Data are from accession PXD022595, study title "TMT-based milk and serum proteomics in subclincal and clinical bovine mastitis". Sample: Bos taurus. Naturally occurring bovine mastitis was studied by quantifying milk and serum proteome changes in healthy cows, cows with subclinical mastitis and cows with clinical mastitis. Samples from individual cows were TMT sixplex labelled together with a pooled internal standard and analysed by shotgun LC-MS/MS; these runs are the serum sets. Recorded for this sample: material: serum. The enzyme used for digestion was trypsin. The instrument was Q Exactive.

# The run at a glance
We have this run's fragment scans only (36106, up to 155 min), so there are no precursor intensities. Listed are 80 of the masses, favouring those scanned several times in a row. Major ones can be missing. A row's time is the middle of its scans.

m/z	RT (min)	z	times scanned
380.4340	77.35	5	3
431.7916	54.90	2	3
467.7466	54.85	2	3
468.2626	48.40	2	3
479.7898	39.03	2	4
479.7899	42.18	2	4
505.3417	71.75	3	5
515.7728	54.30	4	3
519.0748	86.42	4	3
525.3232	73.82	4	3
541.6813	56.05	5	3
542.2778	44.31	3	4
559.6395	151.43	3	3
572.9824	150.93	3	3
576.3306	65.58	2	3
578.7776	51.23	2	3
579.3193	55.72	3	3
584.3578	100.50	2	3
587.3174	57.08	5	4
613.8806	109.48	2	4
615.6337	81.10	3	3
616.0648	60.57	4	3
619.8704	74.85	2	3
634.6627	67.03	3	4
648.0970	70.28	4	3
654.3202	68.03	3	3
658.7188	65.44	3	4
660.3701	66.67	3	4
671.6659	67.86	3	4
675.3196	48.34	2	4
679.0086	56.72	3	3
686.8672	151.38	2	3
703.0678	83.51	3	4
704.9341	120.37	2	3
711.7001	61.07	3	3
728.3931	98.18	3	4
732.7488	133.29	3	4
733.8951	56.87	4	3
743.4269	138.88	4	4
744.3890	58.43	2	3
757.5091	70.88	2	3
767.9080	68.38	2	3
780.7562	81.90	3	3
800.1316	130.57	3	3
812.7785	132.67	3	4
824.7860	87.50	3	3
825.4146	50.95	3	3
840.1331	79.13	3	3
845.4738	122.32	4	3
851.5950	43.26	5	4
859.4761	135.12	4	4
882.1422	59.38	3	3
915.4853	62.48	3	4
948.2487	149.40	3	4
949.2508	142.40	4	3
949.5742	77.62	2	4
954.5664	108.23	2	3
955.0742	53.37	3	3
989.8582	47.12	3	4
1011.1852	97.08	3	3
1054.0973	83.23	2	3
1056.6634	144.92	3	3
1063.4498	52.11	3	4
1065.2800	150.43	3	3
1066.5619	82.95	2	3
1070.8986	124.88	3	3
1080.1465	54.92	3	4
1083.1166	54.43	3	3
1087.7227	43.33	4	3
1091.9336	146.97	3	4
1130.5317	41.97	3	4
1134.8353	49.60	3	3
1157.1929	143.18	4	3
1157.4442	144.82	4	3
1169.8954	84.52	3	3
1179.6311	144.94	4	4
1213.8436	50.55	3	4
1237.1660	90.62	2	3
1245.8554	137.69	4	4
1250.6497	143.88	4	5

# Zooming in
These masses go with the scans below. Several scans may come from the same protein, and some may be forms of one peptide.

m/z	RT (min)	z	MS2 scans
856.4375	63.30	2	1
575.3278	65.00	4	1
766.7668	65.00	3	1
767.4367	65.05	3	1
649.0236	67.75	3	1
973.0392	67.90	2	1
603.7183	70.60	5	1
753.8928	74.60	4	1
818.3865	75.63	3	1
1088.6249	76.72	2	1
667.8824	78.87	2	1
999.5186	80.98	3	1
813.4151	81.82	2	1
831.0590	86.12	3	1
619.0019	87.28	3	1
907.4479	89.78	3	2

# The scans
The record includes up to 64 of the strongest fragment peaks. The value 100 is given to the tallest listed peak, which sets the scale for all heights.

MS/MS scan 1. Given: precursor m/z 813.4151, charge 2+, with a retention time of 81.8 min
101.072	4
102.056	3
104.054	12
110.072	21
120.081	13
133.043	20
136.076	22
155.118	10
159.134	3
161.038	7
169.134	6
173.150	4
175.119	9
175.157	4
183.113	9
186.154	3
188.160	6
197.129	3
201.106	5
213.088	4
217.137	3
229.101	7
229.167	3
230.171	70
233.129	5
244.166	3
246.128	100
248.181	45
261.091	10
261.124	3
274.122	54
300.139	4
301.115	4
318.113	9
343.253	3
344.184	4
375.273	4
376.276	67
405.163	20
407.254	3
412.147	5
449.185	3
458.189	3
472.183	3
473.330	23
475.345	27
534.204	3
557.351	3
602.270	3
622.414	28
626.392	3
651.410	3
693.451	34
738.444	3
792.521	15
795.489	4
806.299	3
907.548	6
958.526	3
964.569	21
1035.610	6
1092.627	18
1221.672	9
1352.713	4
Proposed sequence: C(+57.02)LMEGAGDVAFVK(+229.16), very high, 99%
Ion assignments: y1+ = 376.276, y2+ = 475.345, y3+ = 622.414, y4+ = 693.451, y5+ = 792.521, y6+ = 907.548, y7+ = 964.569, y8+ = 1035.610, y9+ = 1092.627, y10+ = 1221.672, y11+ = 1352.713, b2+ = 274.122, b3+ = 405.163, b4+ = 534.204, a1+ = 133.043, a2+ = 246.128, internal ME = 261.091, internal GAGD = 301.115, internal MEG = 318.113, Imm-E = 102.056, Imm-M = 104.054, Imm-F = 120.081, cleaved tag = 230.171

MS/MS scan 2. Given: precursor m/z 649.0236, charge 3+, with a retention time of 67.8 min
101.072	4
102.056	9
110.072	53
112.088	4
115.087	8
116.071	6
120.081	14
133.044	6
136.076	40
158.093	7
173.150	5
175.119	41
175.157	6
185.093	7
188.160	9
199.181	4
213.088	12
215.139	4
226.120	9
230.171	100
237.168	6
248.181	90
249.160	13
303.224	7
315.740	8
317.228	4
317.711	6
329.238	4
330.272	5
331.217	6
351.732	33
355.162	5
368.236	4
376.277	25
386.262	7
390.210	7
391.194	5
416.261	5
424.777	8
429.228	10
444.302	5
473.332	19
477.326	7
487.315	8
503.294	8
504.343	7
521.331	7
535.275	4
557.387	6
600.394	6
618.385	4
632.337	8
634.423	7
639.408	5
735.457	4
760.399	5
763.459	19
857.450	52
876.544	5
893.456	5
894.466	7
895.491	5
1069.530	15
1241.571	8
Proposed sequence: LYK(+229.16)ELPDPQESIQR, very high, 99%
Ion assignments: y1+ = 175.119, y3+ = 416.261, y4+ = 503.294, y5+ = 632.337, y6+ = 760.399, y7+ = 857.450, y7++ = 429.228, y9+ = 1069.530, y9++ = 535.275, b3+ = 634.423, b3++ = 317.711, b4+ = 763.459, b5+ = 876.544, y1-NH3+ = 158.093, a2+ = 249.160, a4+ = 735.457, internal PQE = 355.162, internal K(+229.16)EL = 600.394, Imm-Q = 101.072, Imm-E = 102.056, Imm-R-NH3 = 112.088, Imm-Y = 136.076, cleaved tag = 230.171

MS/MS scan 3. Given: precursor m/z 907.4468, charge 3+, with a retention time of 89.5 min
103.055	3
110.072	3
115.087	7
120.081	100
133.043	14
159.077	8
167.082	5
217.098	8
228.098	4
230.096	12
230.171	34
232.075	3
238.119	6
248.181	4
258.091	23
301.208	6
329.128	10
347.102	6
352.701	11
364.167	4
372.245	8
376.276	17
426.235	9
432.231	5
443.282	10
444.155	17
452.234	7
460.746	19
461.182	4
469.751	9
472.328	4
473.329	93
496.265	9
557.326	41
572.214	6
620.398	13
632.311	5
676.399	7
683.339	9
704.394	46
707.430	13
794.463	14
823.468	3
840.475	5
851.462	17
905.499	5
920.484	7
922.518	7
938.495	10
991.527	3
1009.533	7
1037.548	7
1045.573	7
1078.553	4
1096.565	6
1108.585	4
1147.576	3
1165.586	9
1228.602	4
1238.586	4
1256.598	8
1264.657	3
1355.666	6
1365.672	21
Proposed sequence: (+229.16)-AAANFFSASC(+57.02)VPC(+57.02)ADQSSFPK(+229.16), very high, 99%
Ion assignments: y1+ = 376.276, y2+ = 473.329, y3+ = 620.398, y4+ = 707.430, y5+ = 794.463, y6+ = 922.518, y7+ = 1037.548, y8+ = 1108.585, y10+ = 1365.672, y10++ = 683.339, b1+ = 301.208, b2+ = 372.245, b3+ = 443.282, b4+ = 557.326, b5+ = 704.394, b6+ = 851.462, b7+ = 938.495, b8+ = 1009.533, b9+ = 1096.565, b10+ = 1256.598, b11+ = 1355.666, y6-NH3+ = 905.499, b7-H2O+ = 920.484, b8-H2O+ = 991.527, b9-H2O+ = 1078.553, b10-H2O+ = 1238.586, a5+ = 676.399, a6+ = 823.468, a10+ = 1228.602, internal SA = 159.077, internal PC(+57.02)-CO = 230.096, internal C(+57.02)A = 232.075, internal PC(+57.02) = 258.091, internal PC(+57.02)A = 329.128, internal C(+57.02)AD = 347.102, internal PC(+57.02)AD = 444.155, internal PC(+57.02)ADQ = 572.214, Imm-F = 120.081, Imm-C(cam) = 133.043, cleaved tag = 230.171

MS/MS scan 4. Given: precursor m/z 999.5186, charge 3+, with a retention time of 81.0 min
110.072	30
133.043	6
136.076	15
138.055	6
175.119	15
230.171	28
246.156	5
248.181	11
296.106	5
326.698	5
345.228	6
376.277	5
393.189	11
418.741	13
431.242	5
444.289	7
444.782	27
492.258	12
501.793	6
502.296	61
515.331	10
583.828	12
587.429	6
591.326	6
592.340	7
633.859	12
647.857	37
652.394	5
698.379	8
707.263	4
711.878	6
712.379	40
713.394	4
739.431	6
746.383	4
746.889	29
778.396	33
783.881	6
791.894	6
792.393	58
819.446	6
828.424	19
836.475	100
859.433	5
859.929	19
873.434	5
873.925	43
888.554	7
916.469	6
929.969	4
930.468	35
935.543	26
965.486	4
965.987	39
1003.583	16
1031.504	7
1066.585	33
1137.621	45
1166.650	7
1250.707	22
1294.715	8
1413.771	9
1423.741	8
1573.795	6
Proposed sequence: (+229.16)-K(+229.16)SVDDYQEC(+57.02)YLAMVPSHAVVAR, very high, 99%
Ion assignments: y1+ = 175.119, y2+ = 246.156, y3+ = 345.228, y4+ = 444.289, y5+ = 515.331, y6+ = 652.394, y6++ = 326.698, y8+ = 836.475, y8++ = 418.741, y9+ = 935.543, y10+ = 1066.585, y11+ = 1137.621, y12+ = 1250.707, y13+ = 1413.771, y14+ = 1573.795, b1+ = 587.429, b4+ = 888.554, b4++ = 444.782, b5+ = 1003.583, b5++ = 502.296, b6+ = 1166.650, b6++ = 583.828, b7+ = 1294.715, b7++ = 647.857, b8+ = 1423.741, b8++ = 712.379, b9++ = 792.393, b10++ = 873.925, b11++ = 930.468, b12++ = 965.987, b13++ = 1031.504, y8-NH3+ = 819.446, y13-H2O++ = 698.379, y14-H2O++ = 778.396, b9-NH3++ = 783.881, internal PSHA = 393.189, internal PSHAV = 492.258, internal PSHAVV = 591.326, Imm-H = 110.072, Imm-C(cam) = 133.043, Imm-Y = 136.076, cleaved tag = 230.171

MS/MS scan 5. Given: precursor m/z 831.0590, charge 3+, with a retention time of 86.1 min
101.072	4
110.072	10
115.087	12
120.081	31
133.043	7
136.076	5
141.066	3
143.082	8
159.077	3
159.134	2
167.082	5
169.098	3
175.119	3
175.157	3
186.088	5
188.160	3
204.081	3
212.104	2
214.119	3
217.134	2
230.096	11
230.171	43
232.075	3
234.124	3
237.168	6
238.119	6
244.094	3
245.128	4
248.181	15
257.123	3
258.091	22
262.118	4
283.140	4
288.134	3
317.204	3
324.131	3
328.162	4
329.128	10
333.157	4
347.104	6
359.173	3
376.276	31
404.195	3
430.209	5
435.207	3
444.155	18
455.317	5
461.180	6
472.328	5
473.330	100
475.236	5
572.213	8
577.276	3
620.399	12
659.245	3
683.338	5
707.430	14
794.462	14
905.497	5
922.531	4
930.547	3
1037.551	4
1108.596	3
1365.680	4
Compared with scan 3, this peptide measures about 229.16 Da lighter. Shared peaks include that scan's y3+, y4+, y5+, y6+, y7+, y8+, y10+ and y10++. Moved by the same mass: scan 3's b2+ to 143.082, b3+ to 214.119, b4+ to 328.162, b5+ to 475.236.
Proposed sequence: AAANFFSASC(+57.02)VPC(+57.02)ADQSSFPK(+229.16), very high, 99%
Ion assignments: y1+ = 376.276, y2+ = 473.330, y2++ = 237.168, y3+ = 620.399, y4+ = 707.430, y5+ = 794.462, y6+ = 922.531, y7+ = 1037.551, y8+ = 1108.596, y10+ = 1365.680, y10++ = 683.338, b2+ = 143.082, b3+ = 214.119, b4+ = 328.162, b5+ = 475.236, y2-H2O+ = 455.317, y6-NH3+ = 905.497, a2+ = 115.087, internal SA-H2O = 141.066, internal SA = 159.077, internal AN = 186.088, internal C(+57.02)A-CO = 204.081, internal FP-CO = 217.134, internal PC(+57.02)-CO = 230.096, internal C(+57.02)A = 232.075, internal NF-CO = 234.124, internal DQ = 244.094, internal FP = 245.128, internal AAN = 257.123, internal PC(+57.02) = 258.091, internal NF = 262.118, internal PC(+57.02)A = 329.128, internal ANF = 333.157, internal C(+57.02)AD = 347.104, internal AANF = 404.195, internal PC(+57.02)AD = 444.155, internal PC(+57.02)ADQ = 572.213, internal PC(+57.02)ADQS = 659.245, Imm-Q = 101.072, Imm-F = 120.081, Imm-C(cam) = 133.043, cleaved tag = 230.171

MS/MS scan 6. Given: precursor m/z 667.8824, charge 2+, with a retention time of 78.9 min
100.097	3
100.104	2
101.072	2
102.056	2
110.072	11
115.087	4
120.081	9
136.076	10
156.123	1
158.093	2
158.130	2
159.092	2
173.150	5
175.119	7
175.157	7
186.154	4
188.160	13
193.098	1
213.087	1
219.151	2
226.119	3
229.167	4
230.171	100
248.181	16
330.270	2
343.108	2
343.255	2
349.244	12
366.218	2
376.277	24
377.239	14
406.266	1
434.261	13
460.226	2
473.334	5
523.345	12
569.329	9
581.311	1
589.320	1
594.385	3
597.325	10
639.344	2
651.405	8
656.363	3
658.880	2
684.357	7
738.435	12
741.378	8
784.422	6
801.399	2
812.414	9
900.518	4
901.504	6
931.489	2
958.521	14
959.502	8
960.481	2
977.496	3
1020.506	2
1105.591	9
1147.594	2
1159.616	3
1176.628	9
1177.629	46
Proposed sequence: (+229.16)-FGYSGAFK(+229.16), very high, 99%
Ion assignments: y1+ = 376.277, y2+ = 523.345, y3+ = 594.385, y4+ = 651.405, y5+ = 738.435, y6+ = 901.504, y7+ = 958.521, b1+ = 377.239, b2+ = 434.261, b3+ = 597.325, b4+ = 684.357, b5+ = 741.378, b6+ = 812.414, a1+ = 349.244, a2+ = 406.266, a3+ = 569.329, a4+ = 656.363, a6+ = 784.422, p-H2O++ = 658.880, Imm-F = 120.081, Imm-Y = 136.076, cleaved tag = 230.171

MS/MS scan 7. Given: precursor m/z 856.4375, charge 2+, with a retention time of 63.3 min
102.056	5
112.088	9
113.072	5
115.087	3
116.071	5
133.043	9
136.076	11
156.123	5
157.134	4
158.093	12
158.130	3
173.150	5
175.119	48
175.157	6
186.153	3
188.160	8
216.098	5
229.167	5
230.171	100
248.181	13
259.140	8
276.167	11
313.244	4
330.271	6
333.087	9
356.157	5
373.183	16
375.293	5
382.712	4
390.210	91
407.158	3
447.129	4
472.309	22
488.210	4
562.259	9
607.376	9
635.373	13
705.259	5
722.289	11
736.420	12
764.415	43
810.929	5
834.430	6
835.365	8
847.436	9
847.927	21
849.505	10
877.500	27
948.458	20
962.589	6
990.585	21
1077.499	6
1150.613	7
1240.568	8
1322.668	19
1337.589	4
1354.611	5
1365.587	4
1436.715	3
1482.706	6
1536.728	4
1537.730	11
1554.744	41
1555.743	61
Proposed sequence: (+229.16)-KNYELLC(+57.02)GDNTR, moderate, 65%; alternatively K(+229.16)NYELLC(+57.02)GDNTR, very low, 35%
Ion assignments (best match): y1+ = 175.119, y2+ = 276.167, y3+ = 390.210, y5+ = 562.259, y6+ = 722.289, y8+ = 948.458, y9+ = 1077.499, y10+ = 1240.568, y11+ = 1354.611, b2+ = 472.309, b3+ = 635.373, b4+ = 764.415, b5+ = 877.500, b6+ = 990.585, b7+ = 1150.613, b9+ = 1322.668, b10+ = 1436.715, y1-NH3+ = 158.093, y2-NH3+ = 259.140, y3-NH3+ = 373.183, y4-NH3+ = 488.210, y6-NH3+ = 705.259, y11-NH3+ = 1337.589, a1+ = 330.271, a3+ = 607.376, a4+ = 736.420, a5+ = 849.505, a6+ = 962.589, p-H2O++ = 847.436, p-NH3++ = 847.927, internal NT = 216.098, internal C(+57.02)GD = 333.087, internal NYE = 407.158, internal C(+57.02)GDN = 447.129, Imm-E = 102.056, Imm-R-NH3 = 112.088, Imm-C(cam) = 133.043, Imm-Y = 136.076, cleaved tag = 230.171

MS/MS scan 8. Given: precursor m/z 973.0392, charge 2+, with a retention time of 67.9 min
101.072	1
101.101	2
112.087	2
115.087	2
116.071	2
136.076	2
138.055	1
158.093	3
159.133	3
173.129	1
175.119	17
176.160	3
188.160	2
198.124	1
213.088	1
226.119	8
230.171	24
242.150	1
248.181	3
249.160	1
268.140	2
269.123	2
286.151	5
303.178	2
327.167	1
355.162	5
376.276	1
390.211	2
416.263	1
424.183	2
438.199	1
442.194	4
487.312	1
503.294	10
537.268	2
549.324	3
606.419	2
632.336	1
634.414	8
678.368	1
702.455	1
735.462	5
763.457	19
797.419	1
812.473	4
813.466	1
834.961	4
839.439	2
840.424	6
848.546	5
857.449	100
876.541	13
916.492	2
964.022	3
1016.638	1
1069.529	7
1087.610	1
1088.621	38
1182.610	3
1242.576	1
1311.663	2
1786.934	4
The same neutral mass as scan 2, at another charge and at about the same time. Recurring here: that scan's b4+, b5+, y1+, y3+, y4+, y5+, y7+ and y9+.
Proposed sequence: LYK(+229.16)ELPDPQESIQR, very high, 99%
Ion assignments: y1+ = 175.119, y2+ = 303.178, y3+ = 416.263, y4+ = 503.294, y5+ = 632.336, y7+ = 857.449, y9+ = 1069.529, y10+ = 1182.610, y11+ = 1311.663, y12++ = 834.961, y13++ = 916.492, b3+ = 634.414, b4+ = 763.457, b5+ = 876.541, b7+ = 1088.621, y1-NH3+ = 158.093, y2-NH3+ = 286.151, y7-H2O+ = 839.439, y7-NH3+ = 840.424, a2+ = 249.160, a3+ = 606.419, a4+ = 735.462, a5+ = 848.546, p-H2O++ = 964.022, internal PQ-CO = 198.124, internal PD = 213.088, internal PQ = 226.119, internal IQ = 242.150, internal PQE = 355.162, internal PDPQ = 438.199, internal PQES = 442.194, internal K(+229.16)E = 487.312, Imm-Q = 101.072, Imm-R-NH3 = 112.087, Imm-Y = 136.076, cleaved tag = 230.171

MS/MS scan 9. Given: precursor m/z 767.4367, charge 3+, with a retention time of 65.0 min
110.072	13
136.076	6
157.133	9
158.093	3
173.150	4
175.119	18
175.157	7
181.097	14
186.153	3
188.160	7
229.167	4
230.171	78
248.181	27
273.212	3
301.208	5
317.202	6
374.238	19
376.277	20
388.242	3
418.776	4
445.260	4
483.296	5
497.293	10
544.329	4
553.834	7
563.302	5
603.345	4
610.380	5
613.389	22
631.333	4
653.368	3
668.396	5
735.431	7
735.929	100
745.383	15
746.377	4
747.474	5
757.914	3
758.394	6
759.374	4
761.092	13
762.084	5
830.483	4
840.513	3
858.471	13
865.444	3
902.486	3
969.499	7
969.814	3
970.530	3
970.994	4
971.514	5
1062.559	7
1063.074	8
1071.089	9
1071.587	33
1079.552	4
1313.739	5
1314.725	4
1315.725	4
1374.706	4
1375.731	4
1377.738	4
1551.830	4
Proposed sequence: (+229.16)-K(+229.16)NYELLC(+57.02)GDNTRK(+229.16) with an M+2 precursor, low, 60%; alternatively other, low, 40%
Ion assignments: y1+ = 376.277, y4+ = 747.474, y4++ = 374.238, y7+ = 1079.552, y9++ = 653.368, b4++ = 497.293, b5++ = 553.834, b6++ = 610.380, b9+ = 1551.830, y6-NH3+ = 902.486, p-NH3+++ = 761.092, Imm-Y = 136.076, cleaved tag = 230.171

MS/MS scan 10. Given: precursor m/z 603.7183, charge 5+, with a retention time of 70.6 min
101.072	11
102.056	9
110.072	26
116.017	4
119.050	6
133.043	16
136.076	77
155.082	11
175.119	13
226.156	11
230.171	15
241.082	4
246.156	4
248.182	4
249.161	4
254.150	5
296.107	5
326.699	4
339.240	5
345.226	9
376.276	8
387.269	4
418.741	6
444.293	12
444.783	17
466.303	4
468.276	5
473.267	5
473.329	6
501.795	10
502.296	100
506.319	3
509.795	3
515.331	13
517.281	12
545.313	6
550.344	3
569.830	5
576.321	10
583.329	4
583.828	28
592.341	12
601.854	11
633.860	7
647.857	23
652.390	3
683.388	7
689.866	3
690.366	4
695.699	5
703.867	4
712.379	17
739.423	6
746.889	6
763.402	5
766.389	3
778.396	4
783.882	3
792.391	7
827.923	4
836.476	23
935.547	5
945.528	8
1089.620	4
Proposed sequence: (+229.16)-K(+229.16)SVDDYQEC(+57.02)YLAM(+15.99)VPSHAVVAR with an M+2 precursor, very high, 99%
Ion assignments: y1+ = 175.119, y2+ = 246.156, y3+ = 345.226, y4+ = 444.293, y5+ = 515.331, y6+ = 652.390, y6++ = 326.699, y7+ = 739.423, y8+ = 836.476, y8++ = 418.741, y9+ = 935.547, y9++ = 468.276, y12++ = 633.860, b3++ = 387.269, b4++ = 444.783, b5++ = 502.296, b6++ = 583.828, b7++ = 647.857, b8++ = 712.379, b9++ = 792.391, y11-CH4SO+ = 1089.620, y12-CH4SO++ = 601.854, b8-NH3++ = 703.867, b9-NH3++ = 783.882, Imm-Q = 101.072, Imm-E = 102.056, Imm-H = 110.072, Imm-C(cam) = 133.043, Imm-Y = 136.076, cleaved tag = 230.171

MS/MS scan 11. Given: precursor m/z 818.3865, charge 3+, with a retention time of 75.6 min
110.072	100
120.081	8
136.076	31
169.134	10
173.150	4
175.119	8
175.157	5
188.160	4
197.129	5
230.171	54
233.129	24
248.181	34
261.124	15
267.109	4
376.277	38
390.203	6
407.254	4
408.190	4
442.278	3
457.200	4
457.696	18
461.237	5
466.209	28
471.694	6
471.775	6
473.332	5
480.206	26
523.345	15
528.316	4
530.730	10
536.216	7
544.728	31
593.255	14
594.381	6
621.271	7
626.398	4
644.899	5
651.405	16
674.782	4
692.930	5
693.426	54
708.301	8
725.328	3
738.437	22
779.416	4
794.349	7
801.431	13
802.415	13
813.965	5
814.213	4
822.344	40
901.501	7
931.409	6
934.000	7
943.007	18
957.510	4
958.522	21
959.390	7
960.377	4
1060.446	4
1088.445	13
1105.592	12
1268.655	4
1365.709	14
Relative to scan 6, the neutral mass is about 1118.39 Da heavier. Recurring here: scan 6's y1+, y2+, y3+, y4+, y5+, y6+ and y7+.
Proposed sequence: (+229.16)-C(+57.02)AC(+57.02)SNHEPYFGYSGAFK(+229.16), very high, 99%
Ion assignments: y1+ = 376.277, y2+ = 523.345, y3+ = 594.381, y4+ = 651.405, y5+ = 738.437, y6+ = 901.501, y7+ = 958.522, y8+ = 1105.592, y9+ = 1268.655, y10+ = 1365.709, b1+ = 390.203, b2+ = 461.237, b3+ = 621.271, b4+ = 708.301, b5+ = 822.344, b6++ = 480.206, b7+ = 1088.445, b7++ = 544.728, b8++ = 593.255, b9++ = 674.782, b6-NH3++ = 471.694, b7-NH3++ = 536.216, a5+ = 794.349, a7+ = 1060.446, internal PY-CO = 233.129, internal PY = 261.124, internal HE = 267.109, internal PYF = 408.190, Imm-H = 110.072, Imm-F = 120.081, Imm-Y = 136.076, cleaved tag = 230.171

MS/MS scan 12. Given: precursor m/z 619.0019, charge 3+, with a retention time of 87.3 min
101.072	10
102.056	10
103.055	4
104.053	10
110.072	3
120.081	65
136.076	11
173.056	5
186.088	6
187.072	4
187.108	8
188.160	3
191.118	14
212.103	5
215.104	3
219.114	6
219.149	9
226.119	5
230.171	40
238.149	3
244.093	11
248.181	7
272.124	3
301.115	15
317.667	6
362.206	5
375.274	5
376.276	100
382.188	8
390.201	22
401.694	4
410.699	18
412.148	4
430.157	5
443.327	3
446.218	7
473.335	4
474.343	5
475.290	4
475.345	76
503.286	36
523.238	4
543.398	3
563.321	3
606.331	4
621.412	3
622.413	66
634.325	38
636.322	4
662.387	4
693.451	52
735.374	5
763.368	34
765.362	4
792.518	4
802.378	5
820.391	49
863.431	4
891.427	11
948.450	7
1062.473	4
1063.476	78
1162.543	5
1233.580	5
Compared with scan 1, the neutral mass is about 229.17 Da heavier. The peaks in common include scan 1's y1+, y2+, y3+, y4+ and y5+. Shifted by that mass: that scan's b2+ to 503.286, b3+ to 634.325, b4+ to 763.368.
Proposed sequence: (+229.16)-C(+57.02)LMEGAGDVAFVK(+229.16), very high, 99%
Ion assignments: y1+ = 376.276, y2+ = 475.345, y3+ = 622.413, y4+ = 693.451, y5+ = 792.518, b1+ = 390.201, b2+ = 503.286, b3+ = 634.325, b4+ = 763.368, b5+ = 820.391, b6+ = 891.427, b7+ = 948.450, b8+ = 1063.476, b9+ = 1162.543, b10+ = 1233.580, b5-H2O+ = 802.378, a1+ = 362.206, a2+ = 475.290, a3+ = 606.331, a4+ = 735.374, a6+ = 863.431, internal GD = 173.056, internal GAG = 186.088, internal EG = 187.072, internal DV-CO = 187.108, internal AF-CO = 191.118, internal DV = 215.104, internal AF = 219.114, internal AGD = 244.093, internal GDV = 272.124, internal GAGD = 301.115, Imm-E = 102.056, Imm-M = 104.053, Imm-F = 120.081, cleaved tag = 230.171

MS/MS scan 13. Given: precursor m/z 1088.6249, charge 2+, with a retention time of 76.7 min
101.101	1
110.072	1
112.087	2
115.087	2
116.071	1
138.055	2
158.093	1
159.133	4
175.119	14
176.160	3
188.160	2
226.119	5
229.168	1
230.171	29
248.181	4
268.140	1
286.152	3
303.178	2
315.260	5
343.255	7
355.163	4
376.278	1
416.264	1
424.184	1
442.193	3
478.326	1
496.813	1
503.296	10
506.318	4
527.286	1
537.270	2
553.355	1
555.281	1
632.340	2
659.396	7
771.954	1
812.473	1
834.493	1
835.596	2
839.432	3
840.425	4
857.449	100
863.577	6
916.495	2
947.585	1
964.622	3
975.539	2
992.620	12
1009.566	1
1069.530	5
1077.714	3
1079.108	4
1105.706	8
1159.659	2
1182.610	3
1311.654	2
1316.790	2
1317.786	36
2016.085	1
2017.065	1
Proposed sequence: (+229.16)-LYK(+229.16)ELPDPQESIQR with an M+2 precursor, very high, 99%
Ion assignments: y1+ = 175.119, y2+ = 303.178, y3+ = 416.264, y4+ = 503.296, y5+ = 632.340, y7+ = 857.449, y9+ = 1069.530, y10+ = 1182.610, y11+ = 1311.654, y13++ = 916.495, b1+ = 343.255, b2+ = 506.318, b3+ = 863.577, b4+ = 992.620, b5+ = 1105.706, b7+ = 1317.786, b7++ = 659.396, b9++ = 771.954, y1-NH3+ = 158.093, y2-NH3+ = 286.152, y7-H2O+ = 839.432, y7-NH3+ = 840.425, a1+ = 315.260, a2+ = 478.326, a4+ = 964.622, a5+ = 1077.714, p-NH3++ = 1079.108, internal PQ = 226.119, internal PQE = 355.163, internal PQES = 442.193, internal PQESI = 555.281, Imm-R-NH3 = 112.087, cleaved tag = 230.171

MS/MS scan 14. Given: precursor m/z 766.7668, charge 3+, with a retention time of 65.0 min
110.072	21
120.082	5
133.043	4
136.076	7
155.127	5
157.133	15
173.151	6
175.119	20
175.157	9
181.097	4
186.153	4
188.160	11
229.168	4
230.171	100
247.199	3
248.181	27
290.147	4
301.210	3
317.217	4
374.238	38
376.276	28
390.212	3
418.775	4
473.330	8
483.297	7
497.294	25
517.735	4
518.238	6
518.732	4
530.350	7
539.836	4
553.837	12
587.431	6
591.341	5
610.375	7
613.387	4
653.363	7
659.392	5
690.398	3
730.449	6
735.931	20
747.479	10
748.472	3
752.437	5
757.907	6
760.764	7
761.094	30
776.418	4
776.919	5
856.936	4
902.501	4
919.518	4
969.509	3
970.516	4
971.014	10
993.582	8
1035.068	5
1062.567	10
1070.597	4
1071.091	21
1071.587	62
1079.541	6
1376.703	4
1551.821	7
Proposed sequence: (+229.16)-K(+229.16)NYELLC(+57.02)GDNTRK(+229.16), very high, 99%
Ion assignments: y1+ = 376.276, y3++ = 317.217, y4++ = 374.238, y6+ = 919.518, y7+ = 1079.541, y9++ = 653.363, b1+ = 587.431, b4+ = 993.582, b4++ = 497.294, b5++ = 553.837, b6++ = 610.375, b7++ = 690.398, b9+ = 1551.821, b9++ = 776.418, y4-NH3+ = 730.449, y6-NH3+ = 902.501, p-H2O+++ = 760.764, p-NH3+++ = 761.094, Imm-C(cam) = 133.043, Imm-Y = 136.076, cleaved tag = 230.171, b9++ isotope = 776.919

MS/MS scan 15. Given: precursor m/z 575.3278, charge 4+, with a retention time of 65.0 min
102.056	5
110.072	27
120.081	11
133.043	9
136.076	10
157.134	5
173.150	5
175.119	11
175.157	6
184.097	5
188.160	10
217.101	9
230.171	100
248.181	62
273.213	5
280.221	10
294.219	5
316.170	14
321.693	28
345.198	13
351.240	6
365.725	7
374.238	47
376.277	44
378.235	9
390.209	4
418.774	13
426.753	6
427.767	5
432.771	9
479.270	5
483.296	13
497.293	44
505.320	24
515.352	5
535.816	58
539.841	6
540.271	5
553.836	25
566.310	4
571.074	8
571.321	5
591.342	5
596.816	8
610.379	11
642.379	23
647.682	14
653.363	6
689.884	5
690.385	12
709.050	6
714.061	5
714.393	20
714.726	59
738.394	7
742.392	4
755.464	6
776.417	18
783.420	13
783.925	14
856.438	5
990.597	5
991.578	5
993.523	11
The same neutral mass as scan 14, at another charge and at about the same time. The peaks in common include that scan's b4++, b5++, b6++, b9++, y1+, y4++ and y9++.
Proposed sequence: (+229.16)-K(+229.16)NYELLC(+57.02)GDNTRK(+229.16), very high, 99%
Ion assignments: y1+ = 376.277, y4++ = 374.238, y8++ = 596.816, y9++ = 653.363, y12++ = 856.438, b1++ = 294.219, b2++ = 351.240, b3++ = 432.771, b4++ = 497.293, b5++ = 553.836, b6++ = 610.379, b9++ = 776.417, y2-NH3+ = 515.352, y4-NH3++ = 365.725, p-NH3++++ = 571.074, Imm-E = 102.056, Imm-C(cam) = 133.043, Imm-Y = 136.076, cleaved tag = 230.171, p-NH3++++ isotope = 571.321

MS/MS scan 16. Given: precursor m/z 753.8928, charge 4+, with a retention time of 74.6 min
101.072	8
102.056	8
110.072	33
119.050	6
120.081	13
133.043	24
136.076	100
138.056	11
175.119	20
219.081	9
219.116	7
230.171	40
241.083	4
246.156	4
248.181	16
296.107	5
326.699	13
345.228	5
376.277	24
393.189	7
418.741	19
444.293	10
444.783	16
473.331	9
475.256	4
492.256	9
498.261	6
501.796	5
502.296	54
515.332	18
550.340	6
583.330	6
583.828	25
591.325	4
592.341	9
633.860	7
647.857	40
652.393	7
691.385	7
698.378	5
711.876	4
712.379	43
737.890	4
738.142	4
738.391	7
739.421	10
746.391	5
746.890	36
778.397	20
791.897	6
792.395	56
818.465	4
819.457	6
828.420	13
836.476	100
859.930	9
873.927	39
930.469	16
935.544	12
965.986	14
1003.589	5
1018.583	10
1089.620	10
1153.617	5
Relative to scan 4, this peptide measures about 16.01 Da heavier. Recurring here: scan 4's y3+, y4+, y5+, y6+, y6++, y8+, y8++ and y9+. Shifted by that mass: scan 4's y11+ to 1153.617.
Proposed sequence: (+229.16)-K(+229.16)SVDDYQEC(+57.02)YLAM(+15.99)VPSHAVVAR, very high, 99%
Ion assignments: y1+ = 175.119, y2+ = 246.156, y3+ = 345.228, y4+ = 444.293, y5+ = 515.332, y6+ = 652.393, y6++ = 326.699, y7+ = 739.421, y8+ = 836.476, y8++ = 418.741, y9+ = 935.544, y11+ = 1153.617, y12++ = 633.860, y15++ = 859.930, b4++ = 444.783, b5+ = 1003.589, b5++ = 502.296, b6++ = 583.828, b7++ = 647.857, b8++ = 712.379, b9++ = 792.395, b10++ = 873.927, b11++ = 930.469, b12++ = 965.986, y8-H2O+ = 818.465, y8-NH3+ = 819.457, y10-CH4SO+ = 1018.583, y11-CH4SO+ = 1089.620, p-CH4SO++++ = 737.890, internal AM(+15.99) = 219.081, internal PSHA = 393.189, internal PSHAV = 492.256, internal PSHAVV = 591.325, Imm-Q = 101.072, Imm-E = 102.056, Imm-H = 110.072, Imm-C(cam) = 133.043, Imm-Y = 136.076, cleaved tag = 230.171, p-CH4SO++++ isotope = 738.142, p-CH4SO++++ 2nd isotope = 738.391

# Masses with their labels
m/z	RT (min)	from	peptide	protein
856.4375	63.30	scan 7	(+229.16)-KNYELLC(+57.02)GDNTR (site uncertain)	TF
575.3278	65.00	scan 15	(+229.16)-K(+229.16)NYELLC(+57.02)GDNTRK(+229.16)	TF
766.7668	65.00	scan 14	(+229.16)-K(+229.16)NYELLC(+57.02)GDNTRK(+229.16)	TF
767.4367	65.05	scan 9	(+229.16)-K(+229.16)NYELLC(+57.02)GDNTRK(+229.16) with an M+2 precursor (uncertain)	TF, if the peptide is right
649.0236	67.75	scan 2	LYK(+229.16)ELPDPQESIQR	TF
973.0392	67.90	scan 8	LYK(+229.16)ELPDPQESIQR	TF
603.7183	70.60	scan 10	(+229.16)-K(+229.16)SVDDYQEC(+57.02)YLAM(+15.99)VPSHAVVAR with an M+2 precursor	TF
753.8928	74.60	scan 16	(+229.16)-K(+229.16)SVDDYQEC(+57.02)YLAM(+15.99)VPSHAVVAR	TF
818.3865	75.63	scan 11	(+229.16)-C(+57.02)AC(+57.02)SNHEPYFGYSGAFK(+229.16)	TF
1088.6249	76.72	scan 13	(+229.16)-LYK(+229.16)ELPDPQESIQR with an M+2 precursor	TF
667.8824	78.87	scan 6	(+229.16)-FGYSGAFK(+229.16)	TF (or a close relative)
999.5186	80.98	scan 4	(+229.16)-K(+229.16)SVDDYQEC(+57.02)YLAMVPSHAVVAR	TF
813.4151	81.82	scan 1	C(+57.02)LMEGAGDVAFVK(+229.16)	TF
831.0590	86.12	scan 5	AAANFFSASC(+57.02)VPC(+57.02)ADQSSFPK(+229.16)	TF
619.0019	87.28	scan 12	(+229.16)-C(+57.02)LMEGAGDVAFVK(+229.16)	TF
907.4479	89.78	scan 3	(+229.16)-AAANFFSASC(+57.02)VPC(+57.02)ADQSSFPK(+229.16)	TF

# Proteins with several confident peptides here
- Scans 1, 2, 3, 4, 5, 6, 7, 8, 10, 11, 12, 13, 14, 15 and 16: 8 peptides of Serotransferrin (TF, Q29443). These scans cover residues 153-187, 200-229 and 244-277 of its 704 residues. 1 of the peptides could also come from a close relative. Scan 9 may belong here too.